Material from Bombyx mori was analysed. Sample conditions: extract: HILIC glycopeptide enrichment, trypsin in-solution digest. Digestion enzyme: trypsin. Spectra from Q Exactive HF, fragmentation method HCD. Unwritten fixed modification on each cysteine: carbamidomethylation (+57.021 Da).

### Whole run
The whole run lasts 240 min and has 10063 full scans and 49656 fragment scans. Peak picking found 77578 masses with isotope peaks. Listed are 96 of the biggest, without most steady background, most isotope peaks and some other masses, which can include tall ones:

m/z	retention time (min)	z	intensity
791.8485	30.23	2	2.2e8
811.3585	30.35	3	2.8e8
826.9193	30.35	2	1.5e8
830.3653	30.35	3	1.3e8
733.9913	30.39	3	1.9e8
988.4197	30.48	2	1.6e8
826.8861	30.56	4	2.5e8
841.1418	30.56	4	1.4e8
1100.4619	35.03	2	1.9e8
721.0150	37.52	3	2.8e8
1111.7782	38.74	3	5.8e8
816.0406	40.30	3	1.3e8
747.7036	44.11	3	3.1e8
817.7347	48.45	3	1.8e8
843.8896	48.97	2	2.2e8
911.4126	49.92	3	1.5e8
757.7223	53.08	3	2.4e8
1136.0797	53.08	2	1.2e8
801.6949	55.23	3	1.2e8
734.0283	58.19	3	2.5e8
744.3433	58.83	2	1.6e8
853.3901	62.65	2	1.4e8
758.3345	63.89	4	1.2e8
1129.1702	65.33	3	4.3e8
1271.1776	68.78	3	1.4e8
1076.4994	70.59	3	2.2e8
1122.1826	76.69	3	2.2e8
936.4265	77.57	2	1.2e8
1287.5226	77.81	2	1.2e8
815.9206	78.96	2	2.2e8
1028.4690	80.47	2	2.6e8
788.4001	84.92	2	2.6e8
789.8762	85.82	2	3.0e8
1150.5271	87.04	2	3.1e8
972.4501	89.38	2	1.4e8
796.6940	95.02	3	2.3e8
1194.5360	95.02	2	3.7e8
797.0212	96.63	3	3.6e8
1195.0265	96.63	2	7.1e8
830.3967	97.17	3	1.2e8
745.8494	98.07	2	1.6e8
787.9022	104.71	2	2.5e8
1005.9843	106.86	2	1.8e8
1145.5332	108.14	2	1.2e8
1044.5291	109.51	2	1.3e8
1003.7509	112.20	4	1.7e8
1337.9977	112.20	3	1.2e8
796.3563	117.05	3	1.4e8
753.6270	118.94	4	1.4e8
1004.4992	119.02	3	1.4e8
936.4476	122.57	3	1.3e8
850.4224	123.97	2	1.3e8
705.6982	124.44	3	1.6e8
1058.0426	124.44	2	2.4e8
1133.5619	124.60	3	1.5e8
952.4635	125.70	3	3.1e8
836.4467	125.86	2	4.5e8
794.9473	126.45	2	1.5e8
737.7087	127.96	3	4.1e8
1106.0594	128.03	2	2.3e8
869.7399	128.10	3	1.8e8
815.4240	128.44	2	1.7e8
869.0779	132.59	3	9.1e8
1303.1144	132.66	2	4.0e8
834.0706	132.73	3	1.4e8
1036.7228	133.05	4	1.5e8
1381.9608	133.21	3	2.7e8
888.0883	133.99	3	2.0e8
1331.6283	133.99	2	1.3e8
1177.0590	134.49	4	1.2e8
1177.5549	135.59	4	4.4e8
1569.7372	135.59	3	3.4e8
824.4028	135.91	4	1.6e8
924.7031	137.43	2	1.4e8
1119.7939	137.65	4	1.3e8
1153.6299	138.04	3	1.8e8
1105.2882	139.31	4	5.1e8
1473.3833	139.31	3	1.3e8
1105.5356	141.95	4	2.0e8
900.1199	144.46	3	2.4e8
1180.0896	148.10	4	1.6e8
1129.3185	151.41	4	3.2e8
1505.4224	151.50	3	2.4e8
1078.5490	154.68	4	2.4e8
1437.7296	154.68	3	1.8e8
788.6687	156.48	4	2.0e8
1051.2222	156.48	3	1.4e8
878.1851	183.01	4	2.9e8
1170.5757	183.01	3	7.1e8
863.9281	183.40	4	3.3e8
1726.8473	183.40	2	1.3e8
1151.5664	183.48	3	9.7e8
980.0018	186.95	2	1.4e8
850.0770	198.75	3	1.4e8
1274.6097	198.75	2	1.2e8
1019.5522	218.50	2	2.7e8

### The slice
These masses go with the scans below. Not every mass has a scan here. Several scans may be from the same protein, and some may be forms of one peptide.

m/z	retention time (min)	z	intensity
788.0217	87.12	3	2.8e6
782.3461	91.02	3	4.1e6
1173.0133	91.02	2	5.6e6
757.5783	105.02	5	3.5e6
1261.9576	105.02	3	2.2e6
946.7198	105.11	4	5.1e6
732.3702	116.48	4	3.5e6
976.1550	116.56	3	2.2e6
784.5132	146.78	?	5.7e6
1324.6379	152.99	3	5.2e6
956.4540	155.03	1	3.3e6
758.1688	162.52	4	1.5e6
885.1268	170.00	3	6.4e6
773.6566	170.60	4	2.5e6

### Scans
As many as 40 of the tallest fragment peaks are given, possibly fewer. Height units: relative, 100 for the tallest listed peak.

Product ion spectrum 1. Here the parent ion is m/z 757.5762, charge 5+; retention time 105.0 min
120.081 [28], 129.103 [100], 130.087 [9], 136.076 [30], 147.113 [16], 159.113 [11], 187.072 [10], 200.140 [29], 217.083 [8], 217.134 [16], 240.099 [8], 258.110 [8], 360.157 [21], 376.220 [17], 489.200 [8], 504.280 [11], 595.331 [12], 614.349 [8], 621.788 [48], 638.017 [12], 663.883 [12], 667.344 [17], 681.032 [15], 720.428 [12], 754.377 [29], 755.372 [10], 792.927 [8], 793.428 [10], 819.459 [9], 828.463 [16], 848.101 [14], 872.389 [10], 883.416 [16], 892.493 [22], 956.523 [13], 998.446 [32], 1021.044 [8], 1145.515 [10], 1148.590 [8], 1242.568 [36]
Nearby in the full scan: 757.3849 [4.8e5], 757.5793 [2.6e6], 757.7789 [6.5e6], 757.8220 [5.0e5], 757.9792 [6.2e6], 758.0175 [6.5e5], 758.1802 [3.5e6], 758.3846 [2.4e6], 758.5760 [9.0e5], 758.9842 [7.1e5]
Annotated peaks: 147.11 -> y_1; 376.22 -> y_3; 504.28 -> y_4; 667.34 -> y_5; 754.38 -> y_6; 883.42 -> y_7; 998.45 -> y_8; 1145.52 -> y_9; 1242.57 -> y_10; 621.79 -> y_10 2+; 872.39 -> y_15 2+; 200.14 -> b_2; 614.35 -> b_11 2+; 663.88 -> b_12 2+; 720.43 -> b_13 2+; 828.46 -> b_15 2+; 892.49 -> b_16 2+; 595.33 -> b_16 3+; 956.52 -> b_17 2+; 638.02 -> b_17 3+; 1021.04 -> b_18 2+; 681.03 -> b_18 3+; 848.10 -> b_23 3+; 129.10 -> y_1-H2O; 130.09 -> y_1-NH3; 819.46 -> b_15-H2O 2+; 1148.59 -> b_21-H2O 2+; 187.07 -> EG internal; 217.08 -> SE internal; 240.10 -> EQ-H2O internal; 258.11 -> EQ internal; 360.16 -> PFD internal; 489.20 -> EPFD internal; 120.08 -> F immonium; 136.08 -> Y immonium
First choice: AKPILTTHEHVVLSEQQEGESVEPFDESYQTQK
Confidence: 99%

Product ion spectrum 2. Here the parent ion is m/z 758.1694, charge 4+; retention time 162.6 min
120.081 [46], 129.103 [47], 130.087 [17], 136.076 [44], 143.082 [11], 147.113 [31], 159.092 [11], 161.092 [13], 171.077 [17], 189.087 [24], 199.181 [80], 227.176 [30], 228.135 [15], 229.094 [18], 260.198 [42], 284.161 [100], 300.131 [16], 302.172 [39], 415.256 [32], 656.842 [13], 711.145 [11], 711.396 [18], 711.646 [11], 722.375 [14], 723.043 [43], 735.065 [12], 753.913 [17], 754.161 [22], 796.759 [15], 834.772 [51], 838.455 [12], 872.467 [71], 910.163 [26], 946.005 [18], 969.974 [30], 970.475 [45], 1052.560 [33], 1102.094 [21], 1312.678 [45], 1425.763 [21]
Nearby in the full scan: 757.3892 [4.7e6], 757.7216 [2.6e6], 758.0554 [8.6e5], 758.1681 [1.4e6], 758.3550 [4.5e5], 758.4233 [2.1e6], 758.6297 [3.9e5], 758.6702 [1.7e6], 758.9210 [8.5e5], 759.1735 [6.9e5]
Annotated peaks: 147.11 -> y_1; 260.20 -> y_2; 1312.68 -> y_11; 656.84 -> y_11 2+; 1425.76 -> y_12; 838.46 -> y_14 2+; 946.01 -> y_16 2+; 1052.56 -> y_18 2+; 1102.09 -> y_19 2+; 735.07 -> y_19 3+; 796.76 -> y_21 3+; 834.77 -> y_22 3+; 872.47 -> y_23 3+; 910.16 -> y_24 3+; 711.15 -> y_25 4+; 189.09 -> b_2; 302.17 -> b_3; 415.26 -> b_4; 129.10 -> y_1-H2O; 130.09 -> y_1-NH3; 171.08 -> b_2-H2O; 284.16 -> b_3-H2O; 161.09 -> a_2; 753.91 -> prec-NH3 4+; 199.18 -> LI-CO internal; 227.18 -> LI internal; 228.14 -> LN internal; 229.09 -> NN internal; 300.13 -> NNA internal; 711.40 -> y_25 4+ M+1; 711.65 -> y_25 4+ M+2; 754.16 -> prec-NH3 4+ M+1
First choice: STLILNNAVNVSQHILPTEERPLDDLK
Confidence: 99%

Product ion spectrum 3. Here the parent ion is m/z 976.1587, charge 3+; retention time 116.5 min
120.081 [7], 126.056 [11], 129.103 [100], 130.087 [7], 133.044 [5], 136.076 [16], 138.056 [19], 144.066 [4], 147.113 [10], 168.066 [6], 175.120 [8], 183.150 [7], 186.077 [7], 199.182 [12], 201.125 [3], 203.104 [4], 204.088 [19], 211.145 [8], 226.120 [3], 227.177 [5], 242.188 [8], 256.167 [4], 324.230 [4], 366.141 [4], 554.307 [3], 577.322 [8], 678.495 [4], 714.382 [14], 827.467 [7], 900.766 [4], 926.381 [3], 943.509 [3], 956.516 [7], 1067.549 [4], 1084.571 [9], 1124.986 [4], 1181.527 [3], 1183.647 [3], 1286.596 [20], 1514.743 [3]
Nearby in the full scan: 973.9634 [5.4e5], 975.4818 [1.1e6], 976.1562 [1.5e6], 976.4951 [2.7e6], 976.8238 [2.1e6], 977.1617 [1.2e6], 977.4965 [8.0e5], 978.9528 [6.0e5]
Annotated peaks: 147.11 -> y_1; 577.32 -> y_5; 714.38 -> y_6; 827.47 -> y_7; 956.52 -> y_8; 1084.57 -> y_9; 1183.65 -> y_10; 1514.74 -> y_13; 1124.99 -> y_19 2+; 1181.53 -> y_20 2+; 1286.60 -> y_22 2+; 900.77 -> y_23 3+; 227.18 -> b_2; 678.50 -> b_6; 129.10 -> y_1-H2O; 130.09 -> y_1-NH3; 242.19 -> y_2-H2O; 1067.55 -> y_9-NH3; 199.18 -> a_2; 324.23 -> PLL internal; 133.04 -> C(cam) immonium
First choice: ILKPLLSEDCNESDEVQEIHSETIK
Confidence: 99%

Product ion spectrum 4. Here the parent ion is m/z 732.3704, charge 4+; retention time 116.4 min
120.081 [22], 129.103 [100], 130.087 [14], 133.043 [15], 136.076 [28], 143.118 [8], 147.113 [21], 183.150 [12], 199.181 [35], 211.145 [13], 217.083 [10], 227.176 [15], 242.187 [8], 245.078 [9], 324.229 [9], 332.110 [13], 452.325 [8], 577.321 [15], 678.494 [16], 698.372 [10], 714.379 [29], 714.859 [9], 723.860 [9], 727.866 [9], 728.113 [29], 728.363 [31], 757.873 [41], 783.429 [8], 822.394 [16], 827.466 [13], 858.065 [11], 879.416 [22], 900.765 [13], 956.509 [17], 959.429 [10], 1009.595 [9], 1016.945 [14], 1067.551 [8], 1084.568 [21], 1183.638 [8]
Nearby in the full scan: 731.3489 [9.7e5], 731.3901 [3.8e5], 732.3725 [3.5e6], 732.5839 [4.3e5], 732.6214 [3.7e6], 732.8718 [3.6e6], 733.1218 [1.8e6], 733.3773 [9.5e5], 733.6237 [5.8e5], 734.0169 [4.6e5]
Same neutral mass as scan 3, in a different charge state and at about the same time. The peaks in common include that scan's y_1, y_5, y_6, y_7, y_8, y_9, y_10 and y_23 3+.
Annotated peaks: 147.11 -> y_1; 577.32 -> y_5; 714.38 -> y_6; 827.47 -> y_7; 956.51 -> y_8; 1084.57 -> y_9; 1183.64 -> y_10; 757.87 -> y_13 2+; 822.39 -> y_14 2+; 879.42 -> y_15 2+; 959.43 -> y_16 2+; 1016.95 -> y_17 2+; 858.07 -> y_22 3+; 900.77 -> y_23 3+; 227.18 -> b_2; 452.33 -> b_4; 678.49 -> b_6; 1009.60 -> b_9; 129.10 -> y_1-H2O; 130.09 -> y_1-NH3; 242.19 -> y_2-H2O; 199.18 -> a_2; 727.87 -> prec-H2O 4+; 728.11 -> prec-NH3 4+; 183.15 -> PL-CO internal; 211.15 -> PL internal; 217.08 -> SE internal; 245.08 -> ED internal; 324.23 -> PLL internal; 332.11 -> SED internal; 133.04 -> C(cam) immonium; 728.36 -> prec-NH3 4+ M+1
First choice: ILKPLLSEDCNESDEVQEIHSETIK
Confidence: 99%

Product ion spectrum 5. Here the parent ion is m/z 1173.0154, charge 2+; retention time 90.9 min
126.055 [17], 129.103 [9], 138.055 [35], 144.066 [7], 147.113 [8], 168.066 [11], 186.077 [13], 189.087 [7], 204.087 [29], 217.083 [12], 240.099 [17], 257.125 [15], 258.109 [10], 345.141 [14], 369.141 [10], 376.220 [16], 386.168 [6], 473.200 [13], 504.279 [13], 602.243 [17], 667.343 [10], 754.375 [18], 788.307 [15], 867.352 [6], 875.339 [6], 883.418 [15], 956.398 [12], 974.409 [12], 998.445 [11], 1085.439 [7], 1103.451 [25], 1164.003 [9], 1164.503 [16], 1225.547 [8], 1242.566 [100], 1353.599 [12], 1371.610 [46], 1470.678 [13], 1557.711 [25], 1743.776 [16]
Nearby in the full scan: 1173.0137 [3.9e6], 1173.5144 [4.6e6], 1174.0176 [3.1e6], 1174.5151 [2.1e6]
Relative to scan 1, the neutral mass is about 1438.83 Da lighter. The peaks in common include scan 1's y_1, y_3, y_4, y_5, y_6, y_7, y_8 and y_10.
Annotated peaks: 147.11 -> y_1; 376.22 -> y_3; 504.28 -> y_4; 667.34 -> y_5; 754.38 -> y_6; 883.42 -> y_7; 998.45 -> y_8; 1242.57 -> y_10; 1371.61 -> y_11; 1470.68 -> y_12; 1557.71 -> y_13; 1743.78 -> y_15; 217.08 -> b_2; 345.14 -> b_3; 473.20 -> b_4; 602.24 -> b_5; 788.31 -> b_7; 875.34 -> b_8; 974.41 -> b_9; 1103.45 -> b_10; 129.10 -> y_1-H2O; 1225.55 -> y_10-NH3; 1353.60 -> y_11-H2O; 956.40 -> b_9-H2O; 1085.44 -> b_10-H2O; 189.09 -> a_2; 1164.00 -> prec-H2O 2+; 1164.50 -> prec-NH3 2+; 240.10 -> EQ-H2O internal; 257.13 -> QQ internal; 258.11 -> EQ internal; 386.17 -> EQQ internal
First choice: SEQQEGESVEPFDESYQTQK
Confidence: 99%

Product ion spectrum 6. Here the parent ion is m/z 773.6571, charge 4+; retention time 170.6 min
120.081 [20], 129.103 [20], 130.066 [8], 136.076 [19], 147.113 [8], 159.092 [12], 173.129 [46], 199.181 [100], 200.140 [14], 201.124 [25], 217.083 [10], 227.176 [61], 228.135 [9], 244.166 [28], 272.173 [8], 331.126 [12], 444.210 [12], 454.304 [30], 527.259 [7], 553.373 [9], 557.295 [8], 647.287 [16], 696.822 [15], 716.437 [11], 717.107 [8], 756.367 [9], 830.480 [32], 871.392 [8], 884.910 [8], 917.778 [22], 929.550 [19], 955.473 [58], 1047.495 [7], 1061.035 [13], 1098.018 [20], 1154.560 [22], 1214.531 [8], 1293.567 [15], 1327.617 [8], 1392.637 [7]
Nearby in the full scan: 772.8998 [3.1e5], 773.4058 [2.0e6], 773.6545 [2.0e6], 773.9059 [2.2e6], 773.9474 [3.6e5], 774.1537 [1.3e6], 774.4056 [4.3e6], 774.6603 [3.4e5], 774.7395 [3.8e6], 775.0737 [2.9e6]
Annotated peaks: 147.11 -> y_1; 527.26 -> y_4; 756.37 -> y_6; 871.39 -> y_7; 1214.53 -> y_10; 1327.62 -> y_11; 1047.50 -> y_19 2+; 1098.02 -> y_20 2+; 1154.56 -> y_21 2+; 917.78 -> y_25 3+; 955.47 -> y_26 3+; 227.18 -> b_2; 129.10 -> y_1-H2O; 199.18 -> a_2; 173.13 -> LS-CO internal; 200.14 -> NI-CO internal; 201.12 -> LS internal; 217.08 -> SE internal; 228.14 -> NI internal; 331.13 -> SEN internal; 444.21 -> LSEN internal
First choice: IILSENIITSETHAAGILDDLDTQHENK with an M+1 precursor
Confidence: 80%
Next best: IILSEN[Deamidated]IITSETHAAGILDDLDTQHENK (5%)

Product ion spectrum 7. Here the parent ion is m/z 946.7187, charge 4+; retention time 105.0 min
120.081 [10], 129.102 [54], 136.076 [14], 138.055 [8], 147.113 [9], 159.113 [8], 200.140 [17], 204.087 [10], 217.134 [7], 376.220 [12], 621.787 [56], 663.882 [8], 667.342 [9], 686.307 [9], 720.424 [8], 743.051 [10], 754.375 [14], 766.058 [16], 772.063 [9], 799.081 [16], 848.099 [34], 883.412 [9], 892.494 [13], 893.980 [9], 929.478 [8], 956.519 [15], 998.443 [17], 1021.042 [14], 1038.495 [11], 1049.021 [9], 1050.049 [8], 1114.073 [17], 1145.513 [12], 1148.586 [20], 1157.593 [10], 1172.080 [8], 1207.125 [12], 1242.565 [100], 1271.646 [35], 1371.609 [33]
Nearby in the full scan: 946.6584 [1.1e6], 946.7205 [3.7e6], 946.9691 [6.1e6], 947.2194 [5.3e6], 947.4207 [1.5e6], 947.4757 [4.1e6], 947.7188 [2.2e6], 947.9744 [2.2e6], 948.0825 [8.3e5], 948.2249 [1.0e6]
Same neutral mass as scan 1, in a different charge state and at about the same time. The peaks in common include that scan's y_3, y_5, y_6, y_7, y_8, y_9, y_10 and y_10 2+.
Annotated peaks: 147.11 -> y_1; 376.22 -> y_3; 667.34 -> y_5; 754.38 -> y_6; 883.41 -> y_7; 998.44 -> y_8; 1145.51 -> y_9; 1242.57 -> y_10; 621.79 -> y_10 2+; 1371.61 -> y_11; 686.31 -> y_11 2+; 200.14 -> b_2; 663.88 -> b_12 2+; 720.42 -> b_13 2+; 892.49 -> b_16 2+; 956.52 -> b_17 2+; 1021.04 -> b_18 2+; 1114.07 -> b_20 2+; 743.05 -> b_20 3+; 1157.59 -> b_21 2+; 772.06 -> b_21 3+; 1207.13 -> b_22 2+; 1271.65 -> b_23 2+; 848.10 -> b_23 3+; 929.48 -> b_25 3+; 129.10 -> y_1-H2O; 1148.59 -> b_21-H2O 2+; 120.08 -> F immonium; 136.08 -> Y immonium
First choice: AKPILTTHEHVVLSEQQEGESVEPFDESYQTQK
Confidence: 99%

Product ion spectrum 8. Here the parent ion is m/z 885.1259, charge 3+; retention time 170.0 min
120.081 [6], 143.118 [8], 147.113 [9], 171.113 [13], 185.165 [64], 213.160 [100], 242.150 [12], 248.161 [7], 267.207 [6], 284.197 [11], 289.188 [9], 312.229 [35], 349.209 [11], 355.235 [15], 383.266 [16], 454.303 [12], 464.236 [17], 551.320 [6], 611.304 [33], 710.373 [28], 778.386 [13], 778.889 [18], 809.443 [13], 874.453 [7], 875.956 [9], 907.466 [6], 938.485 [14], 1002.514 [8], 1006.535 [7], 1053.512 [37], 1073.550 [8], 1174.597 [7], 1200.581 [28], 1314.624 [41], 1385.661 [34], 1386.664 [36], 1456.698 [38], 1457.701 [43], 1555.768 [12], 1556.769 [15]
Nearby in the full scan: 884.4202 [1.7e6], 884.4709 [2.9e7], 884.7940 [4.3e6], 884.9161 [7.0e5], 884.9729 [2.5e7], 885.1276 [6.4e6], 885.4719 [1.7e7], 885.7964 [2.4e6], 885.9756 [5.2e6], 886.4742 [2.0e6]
Annotated peaks: 147.11 -> y_1; 289.19 -> y_3; 874.45 -> y_8; 1002.51 -> y_9; 1073.55 -> y_10; 1174.60 -> y_11; 907.47 -> b_9; 1006.54 -> b_10
First choice: QGHGALITEVLTEETAQDEDIIAAK with an M+1 precursor
Confidence: 90%

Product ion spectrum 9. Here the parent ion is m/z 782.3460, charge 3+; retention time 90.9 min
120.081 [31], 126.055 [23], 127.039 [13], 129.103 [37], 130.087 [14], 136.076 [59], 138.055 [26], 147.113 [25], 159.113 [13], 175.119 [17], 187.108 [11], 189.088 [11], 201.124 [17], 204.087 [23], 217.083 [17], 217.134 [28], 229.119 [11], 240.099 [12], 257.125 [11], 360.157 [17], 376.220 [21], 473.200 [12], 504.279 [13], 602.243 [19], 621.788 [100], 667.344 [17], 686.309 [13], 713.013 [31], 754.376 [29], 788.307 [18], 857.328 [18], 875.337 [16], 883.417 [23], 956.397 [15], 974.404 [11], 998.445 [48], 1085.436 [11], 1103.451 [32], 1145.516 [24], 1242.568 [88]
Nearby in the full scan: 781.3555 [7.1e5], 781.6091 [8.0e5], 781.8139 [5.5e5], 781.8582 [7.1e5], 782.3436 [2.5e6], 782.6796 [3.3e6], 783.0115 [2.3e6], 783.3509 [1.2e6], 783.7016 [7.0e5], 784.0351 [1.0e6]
Same neutral mass as scan 5, at another charge and at about the same time. Recurring here: that scan's y_1, y_3, y_4, y_5, y_6, y_7, y_8 and y_10.
Annotated peaks: 147.11 -> y_1; 376.22 -> y_3; 504.28 -> y_4; 667.34 -> y_5; 754.38 -> y_6; 883.42 -> y_7; 998.45 -> y_8; 1145.52 -> y_9; 1242.57 -> y_10; 621.79 -> y_10 2+; 686.31 -> y_11 2+; 217.08 -> b_2; 473.20 -> b_4; 602.24 -> b_5; 788.31 -> b_7; 875.34 -> b_8; 974.40 -> b_9; 1103.45 -> b_10; 129.10 -> y_1-H2O; 130.09 -> y_1-NH3; 857.33 -> b_8-H2O; 956.40 -> b_9-H2O; 1085.44 -> b_10-H2O; 189.09 -> a_2; 159.11 -> SV-CO internal; 187.11 -> SV internal; 201.12 -> VE-CO internal; 229.12 -> VE internal; 257.13 -> QQ internal; 360.16 -> PFD internal; 120.08 -> F immonium; 136.08 -> Y immonium
First choice: SEQQEGESVEPFDESYQTQK
Confidence: 99%

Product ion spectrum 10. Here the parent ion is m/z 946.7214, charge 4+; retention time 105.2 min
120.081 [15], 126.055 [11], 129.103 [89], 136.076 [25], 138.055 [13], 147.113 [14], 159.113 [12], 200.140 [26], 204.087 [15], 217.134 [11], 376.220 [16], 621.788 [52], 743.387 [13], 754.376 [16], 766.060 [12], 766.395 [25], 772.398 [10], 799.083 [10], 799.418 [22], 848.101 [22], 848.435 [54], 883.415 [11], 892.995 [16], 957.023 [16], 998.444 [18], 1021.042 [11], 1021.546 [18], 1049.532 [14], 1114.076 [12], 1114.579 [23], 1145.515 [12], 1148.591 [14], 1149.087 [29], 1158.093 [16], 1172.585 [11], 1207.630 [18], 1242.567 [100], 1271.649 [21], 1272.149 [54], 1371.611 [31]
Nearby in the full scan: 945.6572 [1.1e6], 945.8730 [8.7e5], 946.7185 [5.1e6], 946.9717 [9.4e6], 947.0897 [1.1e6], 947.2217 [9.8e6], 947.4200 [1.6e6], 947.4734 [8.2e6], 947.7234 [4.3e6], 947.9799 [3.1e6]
Same precursor as scan 7 and at about the same time. Recurring here: that scan's y_3, y_6, y_7, y_8, y_9, y_10, y_10 2+ and y_11.
Annotated peaks: 147.11 -> y_1; 376.22 -> y_3; 754.38 -> y_6; 883.42 -> y_7; 998.44 -> y_8; 1145.52 -> y_9; 1242.57 -> y_10; 621.79 -> y_10 2+; 1371.61 -> y_11; 200.14 -> b_2; 1021.04 -> b_18 2+; 1114.08 -> b_20 2+; 1271.65 -> b_23 2+; 848.10 -> b_23 3+; 129.10 -> y_1-H2O; 1148.59 -> b_21-H2O 2+; 1149.09 -> b_21-NH3 2+; 120.08 -> F immonium; 136.08 -> Y immonium; 848.44 -> b_23 3+ M+1; 1021.55 -> b_18 2+ M+1; 1114.58 -> b_20 2+ M+1; 1272.15 -> b_23 2+ M+1
First choice: AKPILTTHEHVVLSEQQEGESVEPFDESYQTQK
Confidence: 90%

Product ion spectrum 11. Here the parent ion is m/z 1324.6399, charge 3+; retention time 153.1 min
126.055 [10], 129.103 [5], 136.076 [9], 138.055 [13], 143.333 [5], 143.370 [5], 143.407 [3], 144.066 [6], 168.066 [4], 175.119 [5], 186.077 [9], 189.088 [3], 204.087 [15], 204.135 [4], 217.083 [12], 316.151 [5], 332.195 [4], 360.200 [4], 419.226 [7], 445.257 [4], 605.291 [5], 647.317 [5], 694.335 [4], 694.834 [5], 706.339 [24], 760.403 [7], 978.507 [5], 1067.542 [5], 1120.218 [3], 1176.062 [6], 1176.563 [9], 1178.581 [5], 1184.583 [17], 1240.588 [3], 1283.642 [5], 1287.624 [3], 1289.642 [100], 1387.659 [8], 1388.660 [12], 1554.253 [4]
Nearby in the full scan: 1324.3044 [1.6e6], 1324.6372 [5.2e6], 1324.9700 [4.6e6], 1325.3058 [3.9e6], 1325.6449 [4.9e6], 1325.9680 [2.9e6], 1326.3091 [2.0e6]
Annotated peaks: 175.12 -> y_1; 360.20 -> y_3; 1176.56 -> y_11; 1387.66 -> y_13; 694.34 -> y_13 2+; 1176.06 -> y_22 2+; 189.09 -> b_2; 136.08 -> Y immonium; 694.83 -> y_13 2+ M+1; 1388.66 -> y_13 M+1
First choice: STVTESESLQVTEVEPAGAIN[Deamidated]EYFPNSSNATENIANR with an M+2 precursor
Confidence: 30%
Next best: STVTESESLQVTEVEPAGAINEYFPN[Deamidated]SSNATENIANR with an M+2 precursor (15%); STVTESESLQVTEVEPAGAINEYFPNSSNATENIANR with an M+3 precursor (10%)

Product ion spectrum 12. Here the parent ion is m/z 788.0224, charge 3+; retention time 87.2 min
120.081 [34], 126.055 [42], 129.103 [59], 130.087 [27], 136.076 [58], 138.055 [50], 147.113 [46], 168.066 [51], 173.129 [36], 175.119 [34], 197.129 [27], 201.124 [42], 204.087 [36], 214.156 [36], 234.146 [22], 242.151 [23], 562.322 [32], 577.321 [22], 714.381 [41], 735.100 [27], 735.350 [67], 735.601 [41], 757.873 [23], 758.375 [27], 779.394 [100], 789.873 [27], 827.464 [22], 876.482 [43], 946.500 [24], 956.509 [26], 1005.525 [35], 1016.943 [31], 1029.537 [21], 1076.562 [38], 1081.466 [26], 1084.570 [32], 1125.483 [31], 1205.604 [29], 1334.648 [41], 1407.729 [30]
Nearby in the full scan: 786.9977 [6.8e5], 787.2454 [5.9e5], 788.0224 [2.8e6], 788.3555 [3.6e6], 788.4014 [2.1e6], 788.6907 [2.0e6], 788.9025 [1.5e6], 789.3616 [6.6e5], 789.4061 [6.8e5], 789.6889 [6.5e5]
Against scan 4, the neutral mass is about 564.41 Da lighter. The peaks in common include scan 4's y_1, y_5, y_6, y_7, y_8, y_9, y_13 2+ and y_17 2+.
Annotated peaks: 147.11 -> y_1; 577.32 -> y_5; 714.38 -> y_6; 827.46 -> y_7; 956.51 -> y_8; 1084.57 -> y_9; 757.87 -> y_13 2+; 1016.94 -> y_17 2+; 1081.47 -> y_18 2+; 201.12 -> b_2; 129.10 -> y_1-H2O; 130.09 -> y_1-NH3; 173.13 -> a_2; 758.38 -> y_13 2+ M+1
First choice: LSEDCNESDEVQEIHSETIK
Confidence: 90%

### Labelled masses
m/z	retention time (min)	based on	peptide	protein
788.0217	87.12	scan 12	LSEDCNESDEVQEIHSETIK	Bmtitin1
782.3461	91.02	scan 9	SEQQEGESVEPFDESYQTQK	Bmtitin1
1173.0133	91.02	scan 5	SEQQEGESVEPFDESYQTQK	Bmtitin1
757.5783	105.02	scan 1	AKPILTTHEHVVLSEQQEGESVEPFDESYQTQK	Bmtitin1
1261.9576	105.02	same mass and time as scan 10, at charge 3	AKPILTTHEHVVLSEQQEGESVEPFDESYQTQK	Bmtitin1
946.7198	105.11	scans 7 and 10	AKPILTTHEHVVLSEQQEGESVEPFDESYQTQK	Bmtitin1
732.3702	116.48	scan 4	ILKPLLSEDCNESDEVQEIHSETIK	Bmtitin1
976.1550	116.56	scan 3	ILKPLLSEDCNESDEVQEIHSETIK	Bmtitin1
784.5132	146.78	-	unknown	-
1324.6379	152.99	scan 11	STVTESESLQVTEVEPAGAIN[Deamidated]EYFPNSSNATENIANR with an M+2 precursor (only a guess)	Bmtitin1, if the peptide is right
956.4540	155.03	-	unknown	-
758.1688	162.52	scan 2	STLILNNAVNVSQHILPTEERPLDDLK	Bmtitin1
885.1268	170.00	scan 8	QGHGALITEVLTEETAQDEDIIAAK with an M+1 precursor	Bmtitin1
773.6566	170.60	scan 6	IILSENIITSETHAAGILDDLDTQHENK with an M+1 precursor (uncertain)	Bmtitin1

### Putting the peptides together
- Scans 1, 2, 3, 4, 5, 6, 7, 8, 9, 10 and 12: 7 peptides of Titin-like protein (Bmtitin1, Q8T102). These scans cover residues 1392-1424, 1506-1530, 1635-1659, 1768-1795 and 1802-1828 of its 3239 residues. Scan 11 may belong here too.